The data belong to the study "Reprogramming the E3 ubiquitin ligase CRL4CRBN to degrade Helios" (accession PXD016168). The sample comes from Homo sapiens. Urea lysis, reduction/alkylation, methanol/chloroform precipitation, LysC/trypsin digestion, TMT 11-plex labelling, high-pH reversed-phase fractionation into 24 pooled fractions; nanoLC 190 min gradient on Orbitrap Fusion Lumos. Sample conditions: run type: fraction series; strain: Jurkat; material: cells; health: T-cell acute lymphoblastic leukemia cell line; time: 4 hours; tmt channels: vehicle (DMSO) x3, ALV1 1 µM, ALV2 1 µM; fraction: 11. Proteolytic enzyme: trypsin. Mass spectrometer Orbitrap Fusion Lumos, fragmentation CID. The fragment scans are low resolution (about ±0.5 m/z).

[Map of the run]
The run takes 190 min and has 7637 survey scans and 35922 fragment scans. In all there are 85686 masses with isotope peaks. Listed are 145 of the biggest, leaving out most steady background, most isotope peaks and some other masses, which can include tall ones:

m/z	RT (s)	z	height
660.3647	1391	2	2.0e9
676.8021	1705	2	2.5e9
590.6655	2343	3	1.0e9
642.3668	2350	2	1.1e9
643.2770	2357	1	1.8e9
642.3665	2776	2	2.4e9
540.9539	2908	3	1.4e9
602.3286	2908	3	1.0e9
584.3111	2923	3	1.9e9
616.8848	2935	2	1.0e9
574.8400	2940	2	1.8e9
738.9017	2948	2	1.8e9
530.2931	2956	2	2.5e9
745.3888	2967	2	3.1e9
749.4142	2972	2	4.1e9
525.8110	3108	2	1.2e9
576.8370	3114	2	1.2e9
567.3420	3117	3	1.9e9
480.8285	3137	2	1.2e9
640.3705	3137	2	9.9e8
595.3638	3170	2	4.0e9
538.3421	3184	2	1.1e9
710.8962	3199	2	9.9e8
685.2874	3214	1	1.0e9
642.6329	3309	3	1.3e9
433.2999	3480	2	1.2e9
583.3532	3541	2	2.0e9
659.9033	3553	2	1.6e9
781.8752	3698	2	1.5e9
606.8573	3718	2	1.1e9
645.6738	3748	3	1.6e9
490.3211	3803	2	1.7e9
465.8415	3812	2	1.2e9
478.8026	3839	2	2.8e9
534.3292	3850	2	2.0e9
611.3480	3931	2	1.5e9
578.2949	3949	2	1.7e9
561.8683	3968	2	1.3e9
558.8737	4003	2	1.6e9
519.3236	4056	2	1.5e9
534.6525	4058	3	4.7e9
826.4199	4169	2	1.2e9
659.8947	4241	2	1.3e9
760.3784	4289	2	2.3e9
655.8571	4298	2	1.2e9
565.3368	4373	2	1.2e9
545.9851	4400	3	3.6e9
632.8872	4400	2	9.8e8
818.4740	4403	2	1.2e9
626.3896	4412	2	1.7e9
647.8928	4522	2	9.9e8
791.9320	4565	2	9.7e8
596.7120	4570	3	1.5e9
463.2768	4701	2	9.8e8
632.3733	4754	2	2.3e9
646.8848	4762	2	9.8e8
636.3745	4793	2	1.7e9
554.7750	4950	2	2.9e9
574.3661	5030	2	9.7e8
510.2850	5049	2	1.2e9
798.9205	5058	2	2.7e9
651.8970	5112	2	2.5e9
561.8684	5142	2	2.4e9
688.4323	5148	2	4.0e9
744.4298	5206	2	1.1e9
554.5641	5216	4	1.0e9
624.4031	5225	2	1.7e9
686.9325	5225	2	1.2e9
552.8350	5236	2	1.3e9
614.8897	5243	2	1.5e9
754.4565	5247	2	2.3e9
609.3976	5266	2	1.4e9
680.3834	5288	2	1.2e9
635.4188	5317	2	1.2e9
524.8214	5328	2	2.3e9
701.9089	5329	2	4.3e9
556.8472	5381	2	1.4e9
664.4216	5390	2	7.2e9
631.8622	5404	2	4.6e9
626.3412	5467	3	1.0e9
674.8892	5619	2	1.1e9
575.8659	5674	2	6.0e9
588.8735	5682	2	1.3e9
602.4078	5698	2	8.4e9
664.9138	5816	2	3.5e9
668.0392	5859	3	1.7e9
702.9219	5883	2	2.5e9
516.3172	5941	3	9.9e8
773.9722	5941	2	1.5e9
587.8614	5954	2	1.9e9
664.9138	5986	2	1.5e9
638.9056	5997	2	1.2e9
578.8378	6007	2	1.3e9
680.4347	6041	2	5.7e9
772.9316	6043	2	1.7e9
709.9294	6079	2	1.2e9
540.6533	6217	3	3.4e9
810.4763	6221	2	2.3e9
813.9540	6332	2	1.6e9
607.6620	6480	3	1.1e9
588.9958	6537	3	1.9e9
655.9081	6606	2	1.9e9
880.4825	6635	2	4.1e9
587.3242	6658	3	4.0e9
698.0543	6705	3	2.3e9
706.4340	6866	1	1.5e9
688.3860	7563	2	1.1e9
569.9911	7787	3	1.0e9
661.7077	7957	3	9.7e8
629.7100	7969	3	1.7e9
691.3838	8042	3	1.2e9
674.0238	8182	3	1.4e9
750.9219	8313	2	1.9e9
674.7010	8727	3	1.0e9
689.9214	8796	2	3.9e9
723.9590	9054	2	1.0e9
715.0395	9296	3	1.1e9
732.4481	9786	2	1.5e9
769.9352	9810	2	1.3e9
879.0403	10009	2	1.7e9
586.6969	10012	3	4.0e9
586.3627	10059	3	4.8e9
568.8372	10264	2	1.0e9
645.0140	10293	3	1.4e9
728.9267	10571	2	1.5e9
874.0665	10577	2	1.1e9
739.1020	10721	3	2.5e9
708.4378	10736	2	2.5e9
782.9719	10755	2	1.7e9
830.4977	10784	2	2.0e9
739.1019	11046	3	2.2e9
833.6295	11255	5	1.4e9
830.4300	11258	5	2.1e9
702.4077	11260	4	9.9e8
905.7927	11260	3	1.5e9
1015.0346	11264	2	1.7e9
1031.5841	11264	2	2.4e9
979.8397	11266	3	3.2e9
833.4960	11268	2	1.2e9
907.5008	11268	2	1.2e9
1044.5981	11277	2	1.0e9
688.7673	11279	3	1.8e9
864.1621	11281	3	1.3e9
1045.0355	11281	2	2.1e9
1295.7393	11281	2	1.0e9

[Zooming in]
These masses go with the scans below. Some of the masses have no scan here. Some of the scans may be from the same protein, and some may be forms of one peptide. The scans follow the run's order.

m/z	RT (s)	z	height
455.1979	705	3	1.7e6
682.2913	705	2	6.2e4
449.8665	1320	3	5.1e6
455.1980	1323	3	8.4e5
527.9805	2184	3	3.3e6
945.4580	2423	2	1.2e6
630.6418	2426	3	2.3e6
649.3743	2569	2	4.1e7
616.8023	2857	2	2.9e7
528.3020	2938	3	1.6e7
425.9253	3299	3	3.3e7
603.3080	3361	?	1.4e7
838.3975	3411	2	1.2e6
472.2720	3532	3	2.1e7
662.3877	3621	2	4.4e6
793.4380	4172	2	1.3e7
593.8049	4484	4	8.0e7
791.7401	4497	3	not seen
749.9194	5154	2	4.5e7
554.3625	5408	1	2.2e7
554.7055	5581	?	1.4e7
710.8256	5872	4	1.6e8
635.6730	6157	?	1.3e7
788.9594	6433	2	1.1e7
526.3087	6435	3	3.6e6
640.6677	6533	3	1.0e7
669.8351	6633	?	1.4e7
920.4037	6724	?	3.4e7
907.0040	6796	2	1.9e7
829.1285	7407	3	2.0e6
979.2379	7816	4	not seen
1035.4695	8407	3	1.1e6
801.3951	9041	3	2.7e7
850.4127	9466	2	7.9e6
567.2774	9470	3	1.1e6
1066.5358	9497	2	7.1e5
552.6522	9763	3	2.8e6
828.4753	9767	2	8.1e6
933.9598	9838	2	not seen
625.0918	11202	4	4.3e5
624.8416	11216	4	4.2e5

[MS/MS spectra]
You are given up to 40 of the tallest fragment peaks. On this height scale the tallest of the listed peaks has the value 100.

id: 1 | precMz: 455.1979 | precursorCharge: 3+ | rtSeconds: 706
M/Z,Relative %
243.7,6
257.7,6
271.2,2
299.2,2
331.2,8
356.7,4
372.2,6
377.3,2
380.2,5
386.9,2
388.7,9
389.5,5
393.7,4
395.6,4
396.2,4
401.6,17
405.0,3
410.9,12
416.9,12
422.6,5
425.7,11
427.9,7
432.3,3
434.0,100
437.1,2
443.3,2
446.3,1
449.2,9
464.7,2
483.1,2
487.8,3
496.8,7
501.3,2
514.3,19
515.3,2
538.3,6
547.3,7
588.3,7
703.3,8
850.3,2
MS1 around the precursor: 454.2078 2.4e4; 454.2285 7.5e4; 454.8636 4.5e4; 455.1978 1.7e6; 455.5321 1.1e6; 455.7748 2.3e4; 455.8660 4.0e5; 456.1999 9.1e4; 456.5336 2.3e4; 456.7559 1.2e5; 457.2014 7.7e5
Top candidate: [TMT6plex]-FHM[Oxidation]DSETHD
Chance of being right: 99%
Source protein: Exosome complex exonuclease RRP44 (DIS3, Q9Y2L1)
Fragment ions: b2++ (257.7), y2+ (271.2), b3++ (331.2), y3+ (372.2), b1+ (377.3), b4++ (388.7), b8+++ (410.9), y7-H2O++ (416.9), y7++ (425.7), b5++ (432.3), precursor-H2O+++ (449.2), b6++ (496.8), y4+ (501.3), b2+ (514.3), b2+ iso1 (515.3), b7++ (547.3), y5+ (588.3), y6+ (703.3), y7+ (850.3)

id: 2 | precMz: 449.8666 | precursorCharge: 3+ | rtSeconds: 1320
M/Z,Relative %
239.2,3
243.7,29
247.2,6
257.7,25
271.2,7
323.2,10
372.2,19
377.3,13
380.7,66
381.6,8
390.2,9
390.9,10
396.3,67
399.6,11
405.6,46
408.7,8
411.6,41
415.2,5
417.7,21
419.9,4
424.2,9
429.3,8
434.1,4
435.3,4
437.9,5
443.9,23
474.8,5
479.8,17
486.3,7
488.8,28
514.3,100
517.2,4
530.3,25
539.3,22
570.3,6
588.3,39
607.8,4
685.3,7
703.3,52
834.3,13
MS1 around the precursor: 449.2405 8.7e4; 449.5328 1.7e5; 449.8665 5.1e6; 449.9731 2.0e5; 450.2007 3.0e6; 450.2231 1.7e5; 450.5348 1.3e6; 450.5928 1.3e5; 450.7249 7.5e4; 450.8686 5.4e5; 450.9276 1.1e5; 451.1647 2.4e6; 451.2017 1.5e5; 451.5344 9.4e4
Against scan 1, this peptide measures about 15.99 Da lighter. Shared peaks include that scan's b1+, b2+, b2++, y2+, y3+, y5+ and y6+. Moved by the same mass, divided by the ion's charge: that scan's b3++ to 323.2, b4++ to 380.7, b5++ to 424.2, b6++ to 488.8, b7++ to 539.3.
Top candidate: [TMT6plex]-FHMDSETHD
Chance of being right: 99%
Source protein: Exosome complex exonuclease RRP44 (DIS3, Q9Y2L1)
Fragment ions: b2++ (257.7), y2+ (271.2), b3++ (323.2), y3+ (372.2), b1+ (377.3), b4++ (380.7), b8+++ (405.6), y7-H2O++ (408.7), b5-H2O++ (415.2), y7++ (417.7), b5++ (424.2), precursor-H2O+++ (443.9), b6-H2O++ (479.8), b6++ (488.8), b2+ (514.3), b7-H2O++ (530.3), b7++ (539.3), y5-H2O+ (570.3), y5+ (588.3), b8++ (607.8), y6-H2O+ (685.3), y6+ (703.3), y7+ (834.3)

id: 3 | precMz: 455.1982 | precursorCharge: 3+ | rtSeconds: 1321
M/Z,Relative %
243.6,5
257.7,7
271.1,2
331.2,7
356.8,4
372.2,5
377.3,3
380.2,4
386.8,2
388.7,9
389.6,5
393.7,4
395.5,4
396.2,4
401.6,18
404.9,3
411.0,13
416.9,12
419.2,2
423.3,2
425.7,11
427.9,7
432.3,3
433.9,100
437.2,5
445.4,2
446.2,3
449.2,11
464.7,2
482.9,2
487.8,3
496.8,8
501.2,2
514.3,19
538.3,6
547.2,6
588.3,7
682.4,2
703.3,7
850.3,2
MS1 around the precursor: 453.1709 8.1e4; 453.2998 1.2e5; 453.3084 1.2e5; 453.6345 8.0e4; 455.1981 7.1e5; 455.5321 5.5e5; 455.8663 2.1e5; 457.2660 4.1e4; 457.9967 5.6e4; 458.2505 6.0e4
The same precursor as scan 1, but 10 min later. Recurring here: scan 1's b7++, b8+++, y3+, y4+, y5+, y6+, y7+ and y7++.
Top candidate: [TMT6plex]-FHM[Oxidation]DSETHD
Chance of being right: 99%
Source protein: Exosome complex exonuclease RRP44 (DIS3, Q9Y2L1)
Fragment ions: b2++ (257.7), b3++ (331.2), y3+ (372.2), b1+ (377.3), b4++ (388.7), b8+++ (411.0), y7-H2O++ (416.9), y7++ (425.7), b5++ (432.3), precursor-H2O+++ (449.2), b6-H2O++ (487.8), b6++ (496.8), y4+ (501.2), b2+ (514.3), b7-H2O++ (538.3), b7++ (547.2), y5+ (588.3), y6+ (703.3), y7+ (850.3)

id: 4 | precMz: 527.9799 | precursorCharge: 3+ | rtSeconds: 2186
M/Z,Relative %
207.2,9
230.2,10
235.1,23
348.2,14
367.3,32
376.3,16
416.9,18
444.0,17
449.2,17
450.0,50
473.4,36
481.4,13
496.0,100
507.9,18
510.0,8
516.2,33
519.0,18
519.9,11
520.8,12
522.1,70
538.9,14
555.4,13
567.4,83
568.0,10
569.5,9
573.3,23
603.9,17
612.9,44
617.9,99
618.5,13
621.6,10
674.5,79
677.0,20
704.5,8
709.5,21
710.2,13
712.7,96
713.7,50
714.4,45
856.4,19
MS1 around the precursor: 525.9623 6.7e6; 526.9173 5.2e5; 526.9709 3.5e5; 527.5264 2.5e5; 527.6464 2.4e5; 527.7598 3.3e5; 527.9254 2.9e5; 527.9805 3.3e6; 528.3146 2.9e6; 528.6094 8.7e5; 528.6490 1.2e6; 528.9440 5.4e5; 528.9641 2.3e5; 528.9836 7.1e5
Top candidate: [TMT6plex]-QSAGPWPRPK[TMT6plex]
Chance of being right: 99%
Source protein: RAS protein activator like-3 (RASAL3, Q86YV0)
Fragment ions: y1+ (376.3), y2+ (473.4), b3+ (516.2), precursor-H2O+++ (522.1), b8++ or b4-H2O+ (555.4), y8++ (569.5), b4+ (573.3), b9++ or y9-H2O++ (603.9), y9++ (612.9), y4-NH3+ (709.5), b6+ (856.4)

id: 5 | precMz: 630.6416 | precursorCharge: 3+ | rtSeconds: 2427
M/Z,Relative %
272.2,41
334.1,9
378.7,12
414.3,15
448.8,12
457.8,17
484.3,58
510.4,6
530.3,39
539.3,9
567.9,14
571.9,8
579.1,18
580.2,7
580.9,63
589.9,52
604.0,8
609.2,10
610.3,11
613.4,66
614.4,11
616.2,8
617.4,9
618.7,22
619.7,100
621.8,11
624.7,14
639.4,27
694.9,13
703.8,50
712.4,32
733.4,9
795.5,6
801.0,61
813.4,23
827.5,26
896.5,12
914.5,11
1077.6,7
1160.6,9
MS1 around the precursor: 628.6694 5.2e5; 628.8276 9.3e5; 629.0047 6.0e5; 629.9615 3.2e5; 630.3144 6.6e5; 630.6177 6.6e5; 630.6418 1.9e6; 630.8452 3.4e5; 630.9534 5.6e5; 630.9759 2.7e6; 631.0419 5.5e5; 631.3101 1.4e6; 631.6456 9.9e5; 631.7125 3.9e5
Top candidate: [TMT6plex]-DPDQAASYTVEPDPR
Chance of being right: 99%
Source protein: Polyamine-transporting ATPase 13A2 (ATP13A2, Q9NQ11)
Fragment ions: y2+ (272.2), b5++ (378.7), a2+ (414.3), b7-H2O++ (448.8), b7++ (457.8), y4+ (484.3), b8-H2O++ (530.3), b3-H2O+ or b8++ (539.3), y10++ (567.9), b9-H2O++ (580.9), b9++ (589.9), y5+ (613.4), y5+ iso1 (614.4), precursor-H2O+++ (624.7), b10++ (639.4), b11-H2O++ (694.9), b11++ (703.8), y6+ (712.4), y7-H2O+ (795.5), b13-H2O++ (801.0), y7+ (813.4), b6+ (827.5), b7-H2O+ (896.5), b7+ (914.5), b8+ (1077.6), b9-H2O+ (1160.6)

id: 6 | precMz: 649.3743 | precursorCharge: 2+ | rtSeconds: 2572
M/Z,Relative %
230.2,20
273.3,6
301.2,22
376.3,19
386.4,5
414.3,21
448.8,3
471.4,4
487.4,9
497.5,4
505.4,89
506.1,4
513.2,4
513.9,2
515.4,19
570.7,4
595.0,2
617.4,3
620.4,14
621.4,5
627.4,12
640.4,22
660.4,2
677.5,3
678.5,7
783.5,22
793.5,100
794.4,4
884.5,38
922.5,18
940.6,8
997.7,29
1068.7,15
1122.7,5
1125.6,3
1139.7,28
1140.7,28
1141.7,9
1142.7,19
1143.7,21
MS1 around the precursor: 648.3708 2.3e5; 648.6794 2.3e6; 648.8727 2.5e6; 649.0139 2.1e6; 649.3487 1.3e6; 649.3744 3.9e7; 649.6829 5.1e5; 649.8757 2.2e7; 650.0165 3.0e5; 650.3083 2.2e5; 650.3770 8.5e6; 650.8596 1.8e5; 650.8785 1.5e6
Top candidate: [TMT6plex]-ALTYDEK[TMT6plex]
Chance of being right: 99%
Source protein: Tubulin-specific chaperone D (TBCD, Q9BTW9)
Fragment ions: a1+ (273.3), b1+ (301.2), y1+ (376.3), a2+ (386.4), b2+ (414.3), a3+ or y2-H2O+ (487.4), b3-H2O+ (497.5), y2+ (505.4), b3+ (515.4), y3+ (620.4), y3+ iso1 (621.4), precursor-H2O++ (640.4), b4-H2O+ (660.4), b4+ (678.5), y4+ (783.5), b5+ (793.5), b5+ iso1 (794.4), y5+ (884.5), b6+ (922.5), y6+ (997.7)

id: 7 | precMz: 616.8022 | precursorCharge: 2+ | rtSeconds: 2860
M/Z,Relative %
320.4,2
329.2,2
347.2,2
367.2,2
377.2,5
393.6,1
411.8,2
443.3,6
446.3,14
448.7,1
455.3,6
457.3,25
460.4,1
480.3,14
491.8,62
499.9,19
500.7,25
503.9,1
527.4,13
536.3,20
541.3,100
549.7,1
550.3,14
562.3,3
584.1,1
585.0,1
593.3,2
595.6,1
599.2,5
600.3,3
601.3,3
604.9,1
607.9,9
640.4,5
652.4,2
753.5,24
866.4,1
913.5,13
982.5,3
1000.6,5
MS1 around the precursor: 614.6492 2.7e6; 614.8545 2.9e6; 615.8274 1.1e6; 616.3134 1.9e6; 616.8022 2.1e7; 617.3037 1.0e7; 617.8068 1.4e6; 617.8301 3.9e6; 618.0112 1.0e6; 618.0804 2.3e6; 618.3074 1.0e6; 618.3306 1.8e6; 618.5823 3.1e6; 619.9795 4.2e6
Top candidate: [TMT6plex]-HLC[Carbamidomethyl]IC[Carbamidomethyl]SVD
Chance of being right: 98%
Source protein: Exosome complex exonuclease RRP44 (DIS3, Q9Y2L1)
Fragment ions: y3+ (320.4), b5++ (457.3), y4+ (480.3), b6-H2O++ (491.8), b6++ (500.7), b7-H2O++ (541.3), b7++ (550.3), y5+ (593.3), precursor-H2O++ (607.9), b3+ (640.4), b4+ (753.5), b5+ (913.5), b6-H2O+ (982.5), b6+ (1000.6)

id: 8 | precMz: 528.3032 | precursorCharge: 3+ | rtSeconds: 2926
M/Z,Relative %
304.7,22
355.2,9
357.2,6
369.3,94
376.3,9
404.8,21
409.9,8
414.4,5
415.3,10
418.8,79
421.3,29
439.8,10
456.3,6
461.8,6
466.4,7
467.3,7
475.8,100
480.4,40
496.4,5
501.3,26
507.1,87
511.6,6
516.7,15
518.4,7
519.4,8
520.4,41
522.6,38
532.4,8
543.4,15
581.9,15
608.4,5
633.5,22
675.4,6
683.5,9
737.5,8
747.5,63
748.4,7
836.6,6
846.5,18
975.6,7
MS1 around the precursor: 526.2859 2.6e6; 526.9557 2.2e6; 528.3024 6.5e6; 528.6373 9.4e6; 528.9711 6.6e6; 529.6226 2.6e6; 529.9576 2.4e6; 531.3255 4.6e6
Top candidate: [TMT6plex]-LHQEVNLVVM[Oxidation]R
Chance of being right: 99%
Source protein: T-cell surface glycoprotein CD4 (CD4, P01730)
Fragment ions: b3++ (304.7), b4++ (369.3), b5-H2O++ (409.9), b5++ (418.8), y3+ (421.3), b6++ (475.8), b2+ (480.4), y4+ (520.4), precursor-H2O+++ (522.6), b7++ (532.4), y9-H2O++ (543.4), b8++ (581.9), b3+ (608.4), y5+ (633.5), b4+ (737.5), y6+ (747.5), y6+ iso1 (748.4), b5+ (836.6), y7+ (846.5), y8+ (975.6)

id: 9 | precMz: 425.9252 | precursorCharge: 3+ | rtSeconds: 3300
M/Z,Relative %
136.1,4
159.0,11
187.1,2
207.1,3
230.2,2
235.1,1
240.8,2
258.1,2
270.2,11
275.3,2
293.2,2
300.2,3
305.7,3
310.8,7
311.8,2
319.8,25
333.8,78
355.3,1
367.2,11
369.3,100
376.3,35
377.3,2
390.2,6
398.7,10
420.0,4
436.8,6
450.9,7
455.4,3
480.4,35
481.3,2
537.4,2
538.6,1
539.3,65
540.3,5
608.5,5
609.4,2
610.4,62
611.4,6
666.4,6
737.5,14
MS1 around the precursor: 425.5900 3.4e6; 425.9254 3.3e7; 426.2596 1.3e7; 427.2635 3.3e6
Top candidate: [TMT6plex]-HLGEPHK[TMT6plex]
Chance of being right: 99%
Source protein: Insulin-induced gene 2 protein (INSIG2, Q9Y5U4) (or a close relative)
Fragment ions: y3++ (305.7), b4++ (333.8), b1+ (367.2), y1+ (376.3), y1+ iso1 (377.3), y5++ (398.7), precursor-H2O+++ (420.0), b6++ (450.9), y6++ (455.4), b2+ (480.4), b2+ iso1 (481.3), b3+ (537.4), y3+ (610.4), y3+ iso1 (611.4), b4+ (666.4)

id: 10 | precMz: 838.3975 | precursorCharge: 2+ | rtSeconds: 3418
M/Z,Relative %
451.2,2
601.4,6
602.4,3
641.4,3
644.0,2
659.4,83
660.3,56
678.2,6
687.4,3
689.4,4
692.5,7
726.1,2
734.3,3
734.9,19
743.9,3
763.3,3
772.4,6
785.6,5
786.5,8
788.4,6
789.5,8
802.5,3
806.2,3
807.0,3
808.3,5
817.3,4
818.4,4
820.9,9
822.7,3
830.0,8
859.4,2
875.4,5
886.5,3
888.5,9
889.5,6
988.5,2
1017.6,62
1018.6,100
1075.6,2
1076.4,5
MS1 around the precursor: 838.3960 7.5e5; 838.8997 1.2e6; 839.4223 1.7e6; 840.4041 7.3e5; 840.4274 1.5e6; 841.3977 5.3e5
Top candidate: [TMT6plex]-EEISEAEPGGGSLGD
Chance of being right: 80%
Source protein: Eukaryotic peptide chain release factor GTP-binding subunit ERF3A (GSPT1, P15170), if the peptide is right
Fragment ions: b3+ (601.4), y8-H2O+ (641.4), y8+ (659.4), y9+ (788.4), a5+ (789.5), y10+ (859.4), b6+ (888.5), b6+ iso1 (889.5), y11+ (988.5), b7+ (1017.6), y12+ (1075.6)

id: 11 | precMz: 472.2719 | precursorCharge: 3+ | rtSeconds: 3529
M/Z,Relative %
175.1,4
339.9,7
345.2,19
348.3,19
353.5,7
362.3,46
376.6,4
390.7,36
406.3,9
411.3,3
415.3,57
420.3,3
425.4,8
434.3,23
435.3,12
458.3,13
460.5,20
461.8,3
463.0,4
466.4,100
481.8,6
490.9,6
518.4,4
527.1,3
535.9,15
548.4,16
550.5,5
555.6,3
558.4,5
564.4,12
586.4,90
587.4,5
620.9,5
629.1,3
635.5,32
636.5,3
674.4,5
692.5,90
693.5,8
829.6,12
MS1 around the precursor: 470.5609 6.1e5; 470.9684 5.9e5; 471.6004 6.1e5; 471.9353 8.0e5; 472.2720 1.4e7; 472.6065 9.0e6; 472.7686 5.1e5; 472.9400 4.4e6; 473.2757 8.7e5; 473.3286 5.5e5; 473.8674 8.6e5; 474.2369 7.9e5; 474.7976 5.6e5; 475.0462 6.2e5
Top candidate: [TMT6plex]-DLQHGSLFLR
Chance of being right: 99%
Source protein: L-lactate dehydrogenase A chain (LDHA, P00338)
Fragment ions: y1+ (175.1), b1+ (345.2), b4++ (362.3), b5++ (390.7), y7-H2O++ (406.3), y7++ (415.3), b6-H2O++ (425.4), b6++ (434.3), y3+ (435.3), b2+ (458.3), precursor-H2O+++ (466.4), b7-H2O++ (481.8), b7++ (490.9), y9++ (535.9), y4+ (548.4), a3+ (558.4), b8++ (564.4), b3+ (586.4), b3+ iso1 (587.4), b9++ (620.9), y5+ (635.5), y5+ iso1 (636.5), y6-H2O+ (674.4), y6+ (692.5), y6+ iso1 (693.5), y7+ (829.6)

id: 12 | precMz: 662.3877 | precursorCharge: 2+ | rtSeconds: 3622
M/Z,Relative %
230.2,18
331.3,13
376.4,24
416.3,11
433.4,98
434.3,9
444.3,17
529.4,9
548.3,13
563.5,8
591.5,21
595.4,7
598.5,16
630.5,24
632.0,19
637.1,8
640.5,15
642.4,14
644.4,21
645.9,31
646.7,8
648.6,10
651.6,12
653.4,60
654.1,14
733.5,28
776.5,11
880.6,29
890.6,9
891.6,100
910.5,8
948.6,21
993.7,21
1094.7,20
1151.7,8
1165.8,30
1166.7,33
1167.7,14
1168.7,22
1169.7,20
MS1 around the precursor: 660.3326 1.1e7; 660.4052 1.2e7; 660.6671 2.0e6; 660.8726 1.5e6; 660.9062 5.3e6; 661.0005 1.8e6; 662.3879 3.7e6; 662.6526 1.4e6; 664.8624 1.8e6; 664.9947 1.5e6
Top candidate: [TMT6plex]-TLFGQN[Deamidated]GK[TMT6plex]
Chance of being right: 98%
Source protein: Nuclear pore complex protein Nup88 (NUP88, Q99567)
Fragment ions: b1+ (331.3), y1+ (376.4), a2+ or y2-NH3+ (416.3), y2+ (433.4), y2+ iso1 (434.3), b2+ (444.3), y3+ (548.3), a3+ (563.5), b3+ (591.5), b4-H2O+ (630.5), b4+ (648.6), precursor-H2O++ (653.4), y5+ (733.5), b5+ (776.5), y6+ (880.6), b6+ (891.6), b7+ (948.6), y7+ (993.7)

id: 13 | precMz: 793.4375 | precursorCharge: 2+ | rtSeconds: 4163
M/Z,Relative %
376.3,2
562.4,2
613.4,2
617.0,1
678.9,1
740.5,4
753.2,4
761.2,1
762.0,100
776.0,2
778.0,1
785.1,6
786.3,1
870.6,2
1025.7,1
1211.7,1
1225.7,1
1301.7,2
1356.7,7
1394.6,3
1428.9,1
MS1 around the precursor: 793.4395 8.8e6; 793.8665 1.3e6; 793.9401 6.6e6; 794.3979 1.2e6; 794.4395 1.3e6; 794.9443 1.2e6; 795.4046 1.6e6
Top candidate: [TMT6plex]-SFQQLTM[Oxidation]EK[TMT6plex]
Chance of being right: 90%
Source protein: Transforming acidic coiled-coil-containing protein 1 (TACC1, O75410)
Fragment ions: y1+ (376.3), y4+ (753.2)

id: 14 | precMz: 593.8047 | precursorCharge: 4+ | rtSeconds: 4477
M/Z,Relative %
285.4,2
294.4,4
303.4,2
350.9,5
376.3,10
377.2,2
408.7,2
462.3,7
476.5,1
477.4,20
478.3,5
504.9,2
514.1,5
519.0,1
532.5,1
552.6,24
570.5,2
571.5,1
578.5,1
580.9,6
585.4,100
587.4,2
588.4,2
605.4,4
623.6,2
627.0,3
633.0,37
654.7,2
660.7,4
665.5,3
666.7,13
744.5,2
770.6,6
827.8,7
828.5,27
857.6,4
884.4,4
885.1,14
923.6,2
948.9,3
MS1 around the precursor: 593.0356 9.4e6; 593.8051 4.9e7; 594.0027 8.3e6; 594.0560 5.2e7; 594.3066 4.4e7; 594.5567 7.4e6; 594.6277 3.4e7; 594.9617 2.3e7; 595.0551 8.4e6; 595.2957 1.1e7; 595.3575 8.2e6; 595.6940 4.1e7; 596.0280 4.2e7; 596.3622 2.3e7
Top candidate: [TMT6plex]-FHMDSETHDPIDLQTK[TMT6plex]
Chance of being right: 99%
Source protein: Exosome complex exonuclease RRP44 (DIS3, Q9Y2L1)
Fragment ions: y1+ (376.3), y2+ (477.4), y2+ iso1 (478.3), b12+++ (552.6), y3-H2O+ (587.4), y3+ (605.4), b14+++ (633.0), b9++ (665.5), b15+++ (666.7), b11++ (770.6), b12++ (827.8), b13++ (884.4)

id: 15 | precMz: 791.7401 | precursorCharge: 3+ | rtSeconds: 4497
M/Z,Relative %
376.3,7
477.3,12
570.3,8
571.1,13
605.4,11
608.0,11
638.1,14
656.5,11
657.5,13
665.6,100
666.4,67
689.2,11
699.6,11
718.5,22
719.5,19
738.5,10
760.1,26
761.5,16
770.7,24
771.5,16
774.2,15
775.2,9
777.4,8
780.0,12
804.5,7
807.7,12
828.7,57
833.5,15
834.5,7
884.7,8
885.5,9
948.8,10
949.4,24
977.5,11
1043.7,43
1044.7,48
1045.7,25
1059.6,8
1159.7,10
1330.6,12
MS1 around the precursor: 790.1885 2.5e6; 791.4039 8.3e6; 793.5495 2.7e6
Top candidate: [TMT6plex]-FHMDSETHDPIDLQTK[TMT6plex] with an M+1 precursor
Chance of being right: 98%
Source protein: Exosome complex exonuclease RRP44 (DIS3, Q9Y2L1)
Fragment ions: y1+ (376.3), y2+ (477.3), y3+ (605.4), b8++ (608.0), b9-H2O++ (656.5), b9++ (665.6), y4+ (718.5), b11-H2O++ (761.5), b11++ (770.7), y5+ (833.5), y5+ iso1 (834.5), b13++ (884.7), b14++ (948.8), y7+ (1043.7), b7-H2O+ (1059.6)

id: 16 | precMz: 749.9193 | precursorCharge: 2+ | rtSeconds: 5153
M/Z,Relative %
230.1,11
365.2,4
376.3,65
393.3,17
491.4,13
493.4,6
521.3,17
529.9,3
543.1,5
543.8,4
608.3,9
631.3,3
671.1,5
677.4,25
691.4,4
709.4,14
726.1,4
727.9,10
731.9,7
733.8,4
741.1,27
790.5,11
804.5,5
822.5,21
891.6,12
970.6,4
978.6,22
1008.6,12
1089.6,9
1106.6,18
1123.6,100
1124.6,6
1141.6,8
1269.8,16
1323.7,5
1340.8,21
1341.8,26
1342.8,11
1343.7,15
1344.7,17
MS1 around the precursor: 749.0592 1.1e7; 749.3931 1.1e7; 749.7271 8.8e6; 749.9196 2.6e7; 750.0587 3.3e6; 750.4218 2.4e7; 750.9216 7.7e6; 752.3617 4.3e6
Top candidate: [TMT6plex]-YQSTLWDK[TMT6plex]
Chance of being right: 99%
Source protein: tRNA-dihydrouridine(20) synthase [NAD(P)+]-like (DUS2, Q9NX74)
Fragment ions: a1+ (365.2), y1+ (376.3), b1+ (393.3), y2+ (491.4), a2+ (493.4), b2+ (521.3), b3+ (608.3), y3+ (677.4), b4-H2O+ (691.4), b4+ (709.4), precursor-H2O++ (741.1), y4+ (790.5), b5-H2O+ (804.5), b5+ (822.5), y5+ (891.6), y6+ (978.6), b6+ (1008.6), y7-NH3+ (1089.6), y7+ (1106.6), b7+ (1123.6), b7+ iso1 (1124.6)

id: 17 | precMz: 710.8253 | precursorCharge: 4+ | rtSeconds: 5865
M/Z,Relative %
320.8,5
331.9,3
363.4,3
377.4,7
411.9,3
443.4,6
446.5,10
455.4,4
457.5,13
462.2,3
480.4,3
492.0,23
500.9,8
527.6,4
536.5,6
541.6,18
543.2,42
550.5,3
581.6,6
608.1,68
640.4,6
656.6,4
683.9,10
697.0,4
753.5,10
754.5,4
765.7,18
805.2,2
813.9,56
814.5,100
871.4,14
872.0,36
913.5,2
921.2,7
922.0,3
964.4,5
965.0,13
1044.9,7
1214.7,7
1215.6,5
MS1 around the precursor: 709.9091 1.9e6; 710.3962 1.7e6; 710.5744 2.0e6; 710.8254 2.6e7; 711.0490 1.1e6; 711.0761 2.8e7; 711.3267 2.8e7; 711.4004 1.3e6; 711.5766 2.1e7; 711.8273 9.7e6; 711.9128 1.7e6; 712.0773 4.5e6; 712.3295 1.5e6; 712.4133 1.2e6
Relative to scan 7, the neutral mass is about 1607.68 Da heavier. Shared peaks include that scan's b3+, b4+, b5+, b5++ and b7++.
Top candidate: [TMT6plex]-HLC[Carbamidomethyl]IC[Carbamidomethyl]SVDPPGC[Carbamidomethyl]TDIDDALHC[Carbamidomethyl]R
Chance of being right: 99%
Source protein: Exosome complex exonuclease RRP44 (DIS3, Q9Y2L1)
Fragment ions: b3++ (320.8), b5++ (457.5), b2+ (480.4), b7-H2O++ (541.6), y14+++ (543.2), b7++ (550.5), b8++ (608.1), b3+ (640.4), b4+ (753.5), y13++ (765.7), y14++ or b12++ (813.9), y15++ (871.4), b5+ (913.5), y17++ (964.4), b8+ (1214.7)

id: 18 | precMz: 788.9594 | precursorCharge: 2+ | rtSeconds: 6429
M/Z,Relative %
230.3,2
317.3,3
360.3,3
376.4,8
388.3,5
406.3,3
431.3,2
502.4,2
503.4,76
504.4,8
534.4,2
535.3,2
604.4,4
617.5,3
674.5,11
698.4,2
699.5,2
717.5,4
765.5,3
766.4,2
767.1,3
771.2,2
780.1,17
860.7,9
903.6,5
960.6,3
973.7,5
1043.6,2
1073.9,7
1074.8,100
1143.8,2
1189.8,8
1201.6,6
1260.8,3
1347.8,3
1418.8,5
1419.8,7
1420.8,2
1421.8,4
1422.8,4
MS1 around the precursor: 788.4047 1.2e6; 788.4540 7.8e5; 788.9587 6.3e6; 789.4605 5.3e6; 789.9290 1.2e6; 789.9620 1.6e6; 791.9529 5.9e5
Top candidate: [TMT6plex]-SADTLWGIQK[TMT6plex]
Chance of being right: 99%
Source protein: L-lactate dehydrogenase A chain (LDHA, P00338)
Fragment ions: b1+ (317.3), a2+ (360.3), y1+ (376.4), b2+ (388.3), b3+ (503.4), y2+ (504.4), b4+ (604.4), y3+ (617.5), y4+ (674.5), b5-H2O+ (699.5), b5+ (717.5), precursor-H2O++ (780.1), y5+ (860.7), b6+ (903.6), b7+ (960.6), y6+ (973.7), y7+ (1074.8), y8+ (1189.8), b9+ (1201.6), y9+ (1260.8)

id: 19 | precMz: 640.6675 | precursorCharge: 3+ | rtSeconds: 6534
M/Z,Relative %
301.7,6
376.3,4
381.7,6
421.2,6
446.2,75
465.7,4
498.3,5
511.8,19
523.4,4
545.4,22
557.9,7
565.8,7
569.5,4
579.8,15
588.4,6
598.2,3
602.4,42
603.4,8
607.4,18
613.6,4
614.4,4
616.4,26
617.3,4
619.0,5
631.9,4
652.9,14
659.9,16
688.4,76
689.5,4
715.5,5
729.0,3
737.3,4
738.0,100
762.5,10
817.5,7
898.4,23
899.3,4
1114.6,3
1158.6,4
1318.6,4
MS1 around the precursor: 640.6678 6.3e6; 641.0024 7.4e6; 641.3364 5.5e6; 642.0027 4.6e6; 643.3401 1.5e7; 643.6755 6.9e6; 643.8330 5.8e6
Top candidate: [TMT6plex]-MQSLQLDC[Carbamidomethyl]VAVPSSR
Chance of being right: 90%
Source protein: Receptor-interacting serine/threonine-protein kinase 1 (RIPK1, Q13546)
Fragment ions: y4+ (446.2), b7++ (523.4), y5+ (545.4), y11-H2O++ (607.4), y6+ (616.4), y6+ iso1 (617.3), b9++ (652.9), b10++ (688.4), y7+ (715.5), b11-H2O++ (729.0), b11++ (738.0), b5+ (817.5)

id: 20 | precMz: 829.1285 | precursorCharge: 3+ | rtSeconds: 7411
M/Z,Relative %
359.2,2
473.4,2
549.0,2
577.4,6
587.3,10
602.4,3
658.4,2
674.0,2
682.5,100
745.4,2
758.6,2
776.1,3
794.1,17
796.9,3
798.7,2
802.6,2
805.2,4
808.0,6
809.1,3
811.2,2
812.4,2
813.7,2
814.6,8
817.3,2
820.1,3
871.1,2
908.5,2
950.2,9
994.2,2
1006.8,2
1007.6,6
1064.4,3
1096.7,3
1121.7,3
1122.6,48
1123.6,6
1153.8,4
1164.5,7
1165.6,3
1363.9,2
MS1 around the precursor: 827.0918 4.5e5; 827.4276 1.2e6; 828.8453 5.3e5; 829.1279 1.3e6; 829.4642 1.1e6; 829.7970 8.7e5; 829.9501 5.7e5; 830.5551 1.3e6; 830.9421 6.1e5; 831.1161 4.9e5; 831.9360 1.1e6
Top candidate: [TMT6plex]-EIDASYVDPLGPQIERPK[TMT6plex]
Chance of being right: 99%
Source protein: Intraflagellar transport protein 88 homolog (IFT88, Q13099)
Fragment ions: b1+ (359.2), y2+ (473.4), y7++ (549.0), y8++ (577.4), b3+ (587.3), b4+ (658.4), y10++ (682.5), b5+ (745.4), b13++ (808.0), y13++ (871.1), b6+ (908.5), y15++ (950.2), y17++ (1064.4), y7+ (1096.7), b8+ (1122.6), b8+ iso1 (1123.6), y8+ (1153.8), y10+ (1363.9)

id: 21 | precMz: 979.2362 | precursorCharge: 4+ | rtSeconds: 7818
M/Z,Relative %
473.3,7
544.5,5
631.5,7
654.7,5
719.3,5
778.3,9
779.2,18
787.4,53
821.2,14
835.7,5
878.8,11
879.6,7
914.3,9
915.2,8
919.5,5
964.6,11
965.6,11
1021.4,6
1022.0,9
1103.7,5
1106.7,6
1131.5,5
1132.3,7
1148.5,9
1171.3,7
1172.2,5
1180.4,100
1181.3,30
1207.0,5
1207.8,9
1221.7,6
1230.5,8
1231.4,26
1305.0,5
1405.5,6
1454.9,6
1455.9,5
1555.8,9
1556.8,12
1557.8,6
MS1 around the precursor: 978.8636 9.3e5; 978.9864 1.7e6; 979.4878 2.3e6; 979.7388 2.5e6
Top candidate: [TMT6plex]-SNSINSSSVDSFTPGYLTASN[Deamidated]C[Carbamidomethyl]SSVNFHHIPK[TMT6plex]
Chance of being right: 45%
Competing matches: [TMT6plex]-SNSINSSSVDSFTPGYLTASNC[Carbamidomethyl]SSVN[Deamidated]FHHIPK[TMT6plex] (25%); [TMT6plex]-SNSINSSSVDSFTPGYLTASNC[Carbamidomethyl]SSVNFHHIPK[TMT6plex] with an M+1 precursor (10%)
Source protein: Isoform 3 of Ligand-dependent corepressor (LCOR, Q96JN0-3), if the peptide is right
Fragment ions, assuming the first: y2+ (473.3), b4+ (631.5), y11++ or b13++ (778.3), y19+++ (787.4), y20+++ (821.2), y12++ (835.7), y14++ (914.3), b7+ (919.5), y16++ (1022.0), y18++ (1131.5), y20-H2O++ (1221.7), y20++ (1230.5), y23++ (1405.5), b13+ (1555.8)

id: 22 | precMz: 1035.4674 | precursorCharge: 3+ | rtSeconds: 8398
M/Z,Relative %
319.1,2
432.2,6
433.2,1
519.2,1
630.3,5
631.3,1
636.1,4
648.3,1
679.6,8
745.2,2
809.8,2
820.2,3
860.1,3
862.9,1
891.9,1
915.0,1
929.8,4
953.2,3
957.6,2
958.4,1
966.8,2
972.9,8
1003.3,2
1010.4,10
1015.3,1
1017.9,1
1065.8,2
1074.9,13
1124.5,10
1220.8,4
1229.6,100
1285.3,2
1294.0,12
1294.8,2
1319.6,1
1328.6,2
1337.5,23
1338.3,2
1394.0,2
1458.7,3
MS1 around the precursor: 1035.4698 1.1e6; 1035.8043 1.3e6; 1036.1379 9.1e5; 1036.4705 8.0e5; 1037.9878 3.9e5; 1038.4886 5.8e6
Top candidate: [Acetyl]-M[Oxidation]ELSEPIVENGETEMSPEESWEHK[TMT6plex]
Chance of being right: 99%
Source protein: Eukaryotic peptide chain release factor GTP-binding subunit ERF3A (GSPT1, P15170)
Fragment ions: b2+ (319.1), b3+ (432.2), b3+ iso1 (433.2), b5-H2O+ (630.3), b5-H2O+ iso1 (631.3), b5+ (648.3), y9++ (679.6), y12++ (860.1), y22+++ (929.8), y14++ (953.2), y23+++ (972.9), y15++ (1010.4), y16++ (1074.9), y17++ (1124.5), y20++ (1294.0), y21++ (1337.5)

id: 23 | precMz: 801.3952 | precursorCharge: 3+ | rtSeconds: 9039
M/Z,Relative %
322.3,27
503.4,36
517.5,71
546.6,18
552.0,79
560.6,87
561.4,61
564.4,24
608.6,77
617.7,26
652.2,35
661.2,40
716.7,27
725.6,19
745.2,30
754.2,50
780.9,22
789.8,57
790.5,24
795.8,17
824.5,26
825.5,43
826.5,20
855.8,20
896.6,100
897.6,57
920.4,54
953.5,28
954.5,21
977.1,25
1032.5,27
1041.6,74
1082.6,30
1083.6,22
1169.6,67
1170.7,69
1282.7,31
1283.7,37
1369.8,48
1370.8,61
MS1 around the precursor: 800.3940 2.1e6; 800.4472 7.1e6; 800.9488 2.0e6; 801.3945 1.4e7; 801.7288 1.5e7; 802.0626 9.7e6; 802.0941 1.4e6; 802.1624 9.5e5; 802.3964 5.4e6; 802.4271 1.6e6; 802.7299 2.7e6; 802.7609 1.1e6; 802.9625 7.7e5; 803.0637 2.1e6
Top candidate: [TMT6plex]-C[Carbamidomethyl]LGPPAAHSLSEEMELEFR
Chance of being right: 99%
Source protein: Prolyl 3-hydroxylase 1 (P3H1, Q32P28)
Fragment ions: y2+ (322.3), b2+ (503.4), b8++ (517.5), b9-H2O++ (552.0), y4+ (564.4), b10-H2O++ (608.6), b10++ (617.7), b11-H2O++ (652.2), b11++ (661.2), b12-H2O++ (716.7), b12++ (725.6), y12++ (754.2), y13++ or b13++ (789.8), precursor-H2O+++ (795.8), y6+ (824.5), b6+ (825.5), b6+ iso1 (826.5), b14++ (855.8), b7+ (896.6), b7+ iso1 (897.6), b15++ (920.4), y7+ (953.5), y7+ iso1 (954.5), y8+ (1082.6), y8+ iso1 (1083.6), y9+ (1169.6), y10+ (1282.7), y11+ (1369.8)

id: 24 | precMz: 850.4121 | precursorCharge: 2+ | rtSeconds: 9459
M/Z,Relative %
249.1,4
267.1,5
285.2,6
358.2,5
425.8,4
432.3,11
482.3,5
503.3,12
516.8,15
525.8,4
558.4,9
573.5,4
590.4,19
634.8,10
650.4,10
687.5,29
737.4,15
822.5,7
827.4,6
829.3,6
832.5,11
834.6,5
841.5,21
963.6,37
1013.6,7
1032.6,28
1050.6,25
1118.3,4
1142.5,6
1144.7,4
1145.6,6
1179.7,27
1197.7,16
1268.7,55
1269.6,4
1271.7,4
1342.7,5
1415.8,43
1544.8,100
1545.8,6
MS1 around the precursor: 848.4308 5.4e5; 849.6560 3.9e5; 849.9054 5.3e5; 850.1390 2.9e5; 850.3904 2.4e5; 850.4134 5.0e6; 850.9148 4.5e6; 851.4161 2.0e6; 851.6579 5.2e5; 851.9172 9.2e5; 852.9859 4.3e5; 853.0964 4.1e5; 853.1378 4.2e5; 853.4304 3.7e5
Top candidate: [TMT6plex]-QAEEYLSFAFEH
Chance of being right: 99%
Source protein: PCI domain-containing protein 2 (PCID2, Q5JVF3)
Fragment ions: y2-H2O+ (267.1), y2+ (285.2), b1+ (358.2), y7++ (425.8), y3+ (432.3), y4+ (503.3), b3+ (558.4), y5+ (650.4), b4+ (687.5), y6+ (737.4), a5+ (822.5), b5-H2O+ or y7-H2O+ (832.5), precursor-H2O++ (841.5), b6+ (963.6), y8+ (1013.6), b7-H2O+ (1032.6), b7+ (1050.6), y9+ (1142.5), b8-H2O+ (1179.7), b8+ (1197.7), b9+ (1268.7), b9+ iso1 (1269.6), y10+ (1271.7), y11+ (1342.7), b10+ (1415.8), b11+ (1544.8), b11+ iso1 (1545.8)

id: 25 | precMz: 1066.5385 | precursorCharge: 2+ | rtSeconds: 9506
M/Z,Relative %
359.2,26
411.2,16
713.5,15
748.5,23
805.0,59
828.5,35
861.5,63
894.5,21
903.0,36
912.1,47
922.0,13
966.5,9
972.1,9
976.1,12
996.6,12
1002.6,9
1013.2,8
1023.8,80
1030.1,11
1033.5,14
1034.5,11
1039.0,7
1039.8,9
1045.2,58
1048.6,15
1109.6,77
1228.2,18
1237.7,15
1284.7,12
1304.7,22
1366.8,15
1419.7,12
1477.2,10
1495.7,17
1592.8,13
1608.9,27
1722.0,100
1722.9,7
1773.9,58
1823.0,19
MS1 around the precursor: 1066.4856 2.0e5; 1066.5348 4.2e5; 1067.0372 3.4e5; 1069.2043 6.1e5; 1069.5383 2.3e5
Top candidate: [TMT6plex]-EPGEADPAIQEELITQY
Chance of being right: 99%
Source protein: Tubulin-specific chaperone D (TBCD, Q9BTW9)
Fragment ions: b1+ (359.2), y3+ (411.2), b5+ (713.5), y6-H2O+ (748.5), b6+ (828.5), b8+ (996.6), y8+ (1023.8), b9+ (1109.6), b10+ (1237.7), y11+ (1304.7), b11+ (1366.8), y12+ (1419.7), b12+ (1495.7), b13+ (1608.9), b14+ (1722.0), b14+ iso1 (1722.9), y16+ (1773.9), b15+ (1823.0)

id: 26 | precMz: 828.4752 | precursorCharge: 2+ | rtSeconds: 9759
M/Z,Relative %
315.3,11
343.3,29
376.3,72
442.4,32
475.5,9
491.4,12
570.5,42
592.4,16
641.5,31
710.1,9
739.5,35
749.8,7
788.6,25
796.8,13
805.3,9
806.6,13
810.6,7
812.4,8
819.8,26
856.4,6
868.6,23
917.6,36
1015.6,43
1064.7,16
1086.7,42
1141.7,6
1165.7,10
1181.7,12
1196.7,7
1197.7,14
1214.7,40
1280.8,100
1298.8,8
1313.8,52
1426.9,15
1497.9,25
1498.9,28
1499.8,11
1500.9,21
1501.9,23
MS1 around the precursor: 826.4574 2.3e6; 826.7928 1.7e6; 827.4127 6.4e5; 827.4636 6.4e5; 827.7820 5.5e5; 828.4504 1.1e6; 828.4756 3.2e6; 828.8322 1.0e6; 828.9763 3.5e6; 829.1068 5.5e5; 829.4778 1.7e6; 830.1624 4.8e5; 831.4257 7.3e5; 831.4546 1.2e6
Top candidate: [TMT6plex]-LVQAFQ[Deamidated]FTDK[TMT6plex]
Chance of being right: 99%
Source protein: Peroxiredoxin-1 (PRDX1, Q06830)
Fragment ions: a1+ (315.3), b1+ (343.3), y1+ (376.3), b2+ (442.4), y2+ (491.4), b3+ (570.5), y3+ (592.4), b4+ (641.5), y4+ (739.5), b5+ (788.6), precursor-H2O++ (819.8), y5+ (868.6), b6+ (917.6), y6+ (1015.6), b7+ (1064.7), y7+ (1086.7), b8+ (1165.7), y8-H2O+ (1196.7), y8-NH3+ (1197.7), y8+ (1214.7), b9+ (1280.8), y9+ (1313.8)

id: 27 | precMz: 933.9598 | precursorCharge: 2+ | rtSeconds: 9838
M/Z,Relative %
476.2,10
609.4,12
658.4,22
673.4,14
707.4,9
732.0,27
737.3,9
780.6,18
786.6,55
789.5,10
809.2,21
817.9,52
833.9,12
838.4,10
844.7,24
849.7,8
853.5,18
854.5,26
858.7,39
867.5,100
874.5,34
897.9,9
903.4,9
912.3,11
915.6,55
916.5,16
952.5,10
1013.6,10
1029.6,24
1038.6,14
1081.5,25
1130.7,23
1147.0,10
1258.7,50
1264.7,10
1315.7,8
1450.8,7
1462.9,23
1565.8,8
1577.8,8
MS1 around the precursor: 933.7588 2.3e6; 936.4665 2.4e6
Top candidate: [TMT6plex]-LQMAIENTQGFDGVD
Chance of being right: 99%
Source protein: E3 ubiquitin-protein ligase NEDD4 (NEDD4, P46934)
Fragment ions: y6+ (609.4), b4+ (673.4), y7+ (737.3), b5+ (786.6), y8+ (838.4), b6+ (915.6), b6+ iso1 (916.5), y9+ (952.5), b7+ (1029.6), y10+ (1081.5), b8+ (1130.7), b9+ (1258.7), b10+ (1315.7), b11+ (1462.9), b12+ (1577.8)

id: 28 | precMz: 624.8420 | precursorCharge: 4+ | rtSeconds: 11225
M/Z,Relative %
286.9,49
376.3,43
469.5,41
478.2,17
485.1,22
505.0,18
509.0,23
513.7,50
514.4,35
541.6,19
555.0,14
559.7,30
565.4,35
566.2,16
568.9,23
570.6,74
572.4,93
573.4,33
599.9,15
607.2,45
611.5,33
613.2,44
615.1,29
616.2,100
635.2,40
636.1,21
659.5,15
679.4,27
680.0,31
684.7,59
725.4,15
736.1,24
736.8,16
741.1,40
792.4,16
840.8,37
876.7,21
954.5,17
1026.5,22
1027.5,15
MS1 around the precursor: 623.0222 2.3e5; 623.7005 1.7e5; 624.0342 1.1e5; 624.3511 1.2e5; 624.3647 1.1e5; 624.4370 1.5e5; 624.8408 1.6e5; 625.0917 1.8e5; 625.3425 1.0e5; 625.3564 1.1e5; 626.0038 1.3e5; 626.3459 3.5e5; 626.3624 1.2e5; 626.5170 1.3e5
Top candidate: [TMT6plex]-QM[Oxidation]GYTEAIEVIQAASSPVK[TMT6plex]
Chance of being right: 99%
Source protein: Nuclear factor NF-kappa-B p105 subunit (NFKB1, P19838)
Fragment ions: y3++ (286.9), y1+ (376.3), b6++ (478.2), y8++ (509.0), y9++ (565.4), y3+ (572.4), y3+ iso1 (573.4), y10++ (615.1), b9++ (635.2), y4+ (659.5), y11++ (679.4), b10++ (684.7), b4+ (725.4), y12++ (736.1), b11++ (741.1), b13++ (840.8), b7+ (1026.5), b7+ iso1 (1027.5)

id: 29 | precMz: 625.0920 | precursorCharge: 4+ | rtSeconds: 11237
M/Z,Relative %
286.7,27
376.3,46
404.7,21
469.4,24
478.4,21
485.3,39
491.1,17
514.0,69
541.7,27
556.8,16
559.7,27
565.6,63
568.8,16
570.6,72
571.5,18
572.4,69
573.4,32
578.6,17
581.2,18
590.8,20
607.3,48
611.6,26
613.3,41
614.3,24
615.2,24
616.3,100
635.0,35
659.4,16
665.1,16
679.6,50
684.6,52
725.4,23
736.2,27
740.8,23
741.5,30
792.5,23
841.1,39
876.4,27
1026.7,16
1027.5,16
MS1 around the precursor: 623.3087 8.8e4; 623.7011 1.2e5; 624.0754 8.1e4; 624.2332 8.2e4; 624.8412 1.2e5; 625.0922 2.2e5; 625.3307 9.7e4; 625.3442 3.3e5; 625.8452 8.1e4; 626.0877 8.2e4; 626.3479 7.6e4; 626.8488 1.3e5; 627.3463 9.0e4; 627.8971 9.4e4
Top candidate: [TMT6plex]-QM[Oxidation]GYTEAIEVIQAASSPVK[TMT6plex] with an M+1 precursor
Chance of being right: 90%
Source protein: Nuclear factor NF-kappa-B p105 subunit (NFKB1, P19838)
Fragment ions: y3++ (286.7), y1+ (376.3), b6++ (478.4), y9++ (565.6), y3+ (572.4), y3+ iso1 (573.4), y10++ (615.2), b9++ (635.0), y4+ (659.4), y11++ (679.6), b10++ (684.6), b4+ (725.4), y12++ (736.2), b11++ (740.8), b14++ (876.4), b7+ (1026.7)

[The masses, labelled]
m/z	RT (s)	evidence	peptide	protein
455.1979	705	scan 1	[TMT6plex]-FHM[Oxidation]DSETHD	DIS3
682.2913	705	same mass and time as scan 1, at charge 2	[TMT6plex]-FHM[Oxidation]DSETHD	DIS3
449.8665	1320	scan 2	[TMT6plex]-FHMDSETHD	DIS3
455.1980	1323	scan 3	[TMT6plex]-FHM[Oxidation]DSETHD	DIS3
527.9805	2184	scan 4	[TMT6plex]-QSAGPWPRPK[TMT6plex]	RASAL3
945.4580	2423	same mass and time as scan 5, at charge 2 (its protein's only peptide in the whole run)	[TMT6plex]-DPDQAASYTVEPDPR	ATP13A2 (rests on one peptide)
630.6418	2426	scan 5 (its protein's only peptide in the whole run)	[TMT6plex]-DPDQAASYTVEPDPR	ATP13A2 (rests on one peptide)
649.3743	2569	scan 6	[TMT6plex]-ALTYDEK[TMT6plex]	TBCD
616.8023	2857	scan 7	[TMT6plex]-HLC[Carbamidomethyl]IC[Carbamidomethyl]SVD	DIS3
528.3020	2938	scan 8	[TMT6plex]-LHQEVNLVVM[Oxidation]R	CD4
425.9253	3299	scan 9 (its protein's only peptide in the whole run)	[TMT6plex]-HLGEPHK[TMT6plex]	INSIG2 (or a close relative) (rests on one peptide)
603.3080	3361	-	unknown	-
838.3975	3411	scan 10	[TMT6plex]-EEISEAEPGGGSLGD (uncertain)	GSPT1, if the peptide is right
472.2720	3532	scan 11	[TMT6plex]-DLQHGSLFLR	LDHA
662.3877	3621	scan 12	[TMT6plex]-TLFGQN[Deamidated]GK[TMT6plex]	NUP88
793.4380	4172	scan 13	[TMT6plex]-SFQQLTM[Oxidation]EK[TMT6plex]	TACC1
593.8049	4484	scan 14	[TMT6plex]-FHMDSETHDPIDLQTK[TMT6plex]	DIS3
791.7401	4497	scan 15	[TMT6plex]-FHMDSETHDPIDLQTK[TMT6plex] with an M+1 precursor	DIS3
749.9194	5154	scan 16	[TMT6plex]-YQSTLWDK[TMT6plex]	DUS2
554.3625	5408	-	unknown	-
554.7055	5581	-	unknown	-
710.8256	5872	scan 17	[TMT6plex]-HLC[Carbamidomethyl]IC[Carbamidomethyl]SVDPPGC[Carbamidomethyl]TDIDDALHC[Carbamidomethyl]R	DIS3
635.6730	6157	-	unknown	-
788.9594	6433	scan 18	[TMT6plex]-SADTLWGIQK[TMT6plex]	LDHA
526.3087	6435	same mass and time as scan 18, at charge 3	[TMT6plex]-SADTLWGIQK[TMT6plex]	LDHA
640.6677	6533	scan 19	[TMT6plex]-MQSLQLDC[Carbamidomethyl]VAVPSSR	RIPK1
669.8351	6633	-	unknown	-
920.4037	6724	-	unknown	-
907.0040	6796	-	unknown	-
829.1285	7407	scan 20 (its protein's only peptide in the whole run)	[TMT6plex]-EIDASYVDPLGPQIERPK[TMT6plex]	IFT88 (rests on one peptide)
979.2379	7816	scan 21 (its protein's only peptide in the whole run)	[TMT6plex]-SNSINSSSVDSFTPGYLTASN[Deamidated]C[Carbamidomethyl]SSVNFHHIPK[TMT6plex] (only a guess)	LCOR, if the peptide is right (rests on one peptide)
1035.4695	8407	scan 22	[Acetyl]-M[Oxidation]ELSEPIVENGETEMSPEESWEHK[TMT6plex]	GSPT1
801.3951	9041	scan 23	[TMT6plex]-C[Carbamidomethyl]LGPPAAHSLSEEMELEFR	P3H1
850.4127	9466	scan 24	[TMT6plex]-QAEEYLSFAFEH	PCID2
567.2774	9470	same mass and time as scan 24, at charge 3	[TMT6plex]-QAEEYLSFAFEH	PCID2
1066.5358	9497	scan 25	[TMT6plex]-EPGEADPAIQEELITQY	TBCD
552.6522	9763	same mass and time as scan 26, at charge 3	[TMT6plex]-LVQAFQ[Deamidated]FTDK[TMT6plex]	PRDX1
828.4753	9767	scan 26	[TMT6plex]-LVQAFQ[Deamidated]FTDK[TMT6plex]	PRDX1
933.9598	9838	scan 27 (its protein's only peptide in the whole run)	[TMT6plex]-LQMAIENTQGFDGVD	NEDD4 (rests on one peptide)
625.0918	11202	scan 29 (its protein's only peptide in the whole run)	[TMT6plex]-QM[Oxidation]GYTEAIEVIQAASSPVK[TMT6plex] with an M+1 precursor	NFKB1 (rests on one peptide)
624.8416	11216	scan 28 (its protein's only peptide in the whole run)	[TMT6plex]-QM[Oxidation]GYTEAIEVIQAASSPVK[TMT6plex]	NFKB1 (rests on one peptide)

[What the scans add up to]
- Scans 1, 2, 3, 7, 14, 15 and 17: 4 peptides of Exosome complex exonuclease RRP44 (DIS3, Q9Y2L1). These scans cover residues 472-493 and 639-654 of its 958 residues.
- Scans 6 and 25: 2 peptides of Tubulin-specific chaperone D (TBCD, Q9BTW9). These scans cover residues 447-453 and 744-760 of its 1192 residues.
- Scans 11 and 18: 2 peptides of L-lactate dehydrogenase A chain (LDHA, P00338). These scans cover residues 64-73 and 319-328 of its 332 residues.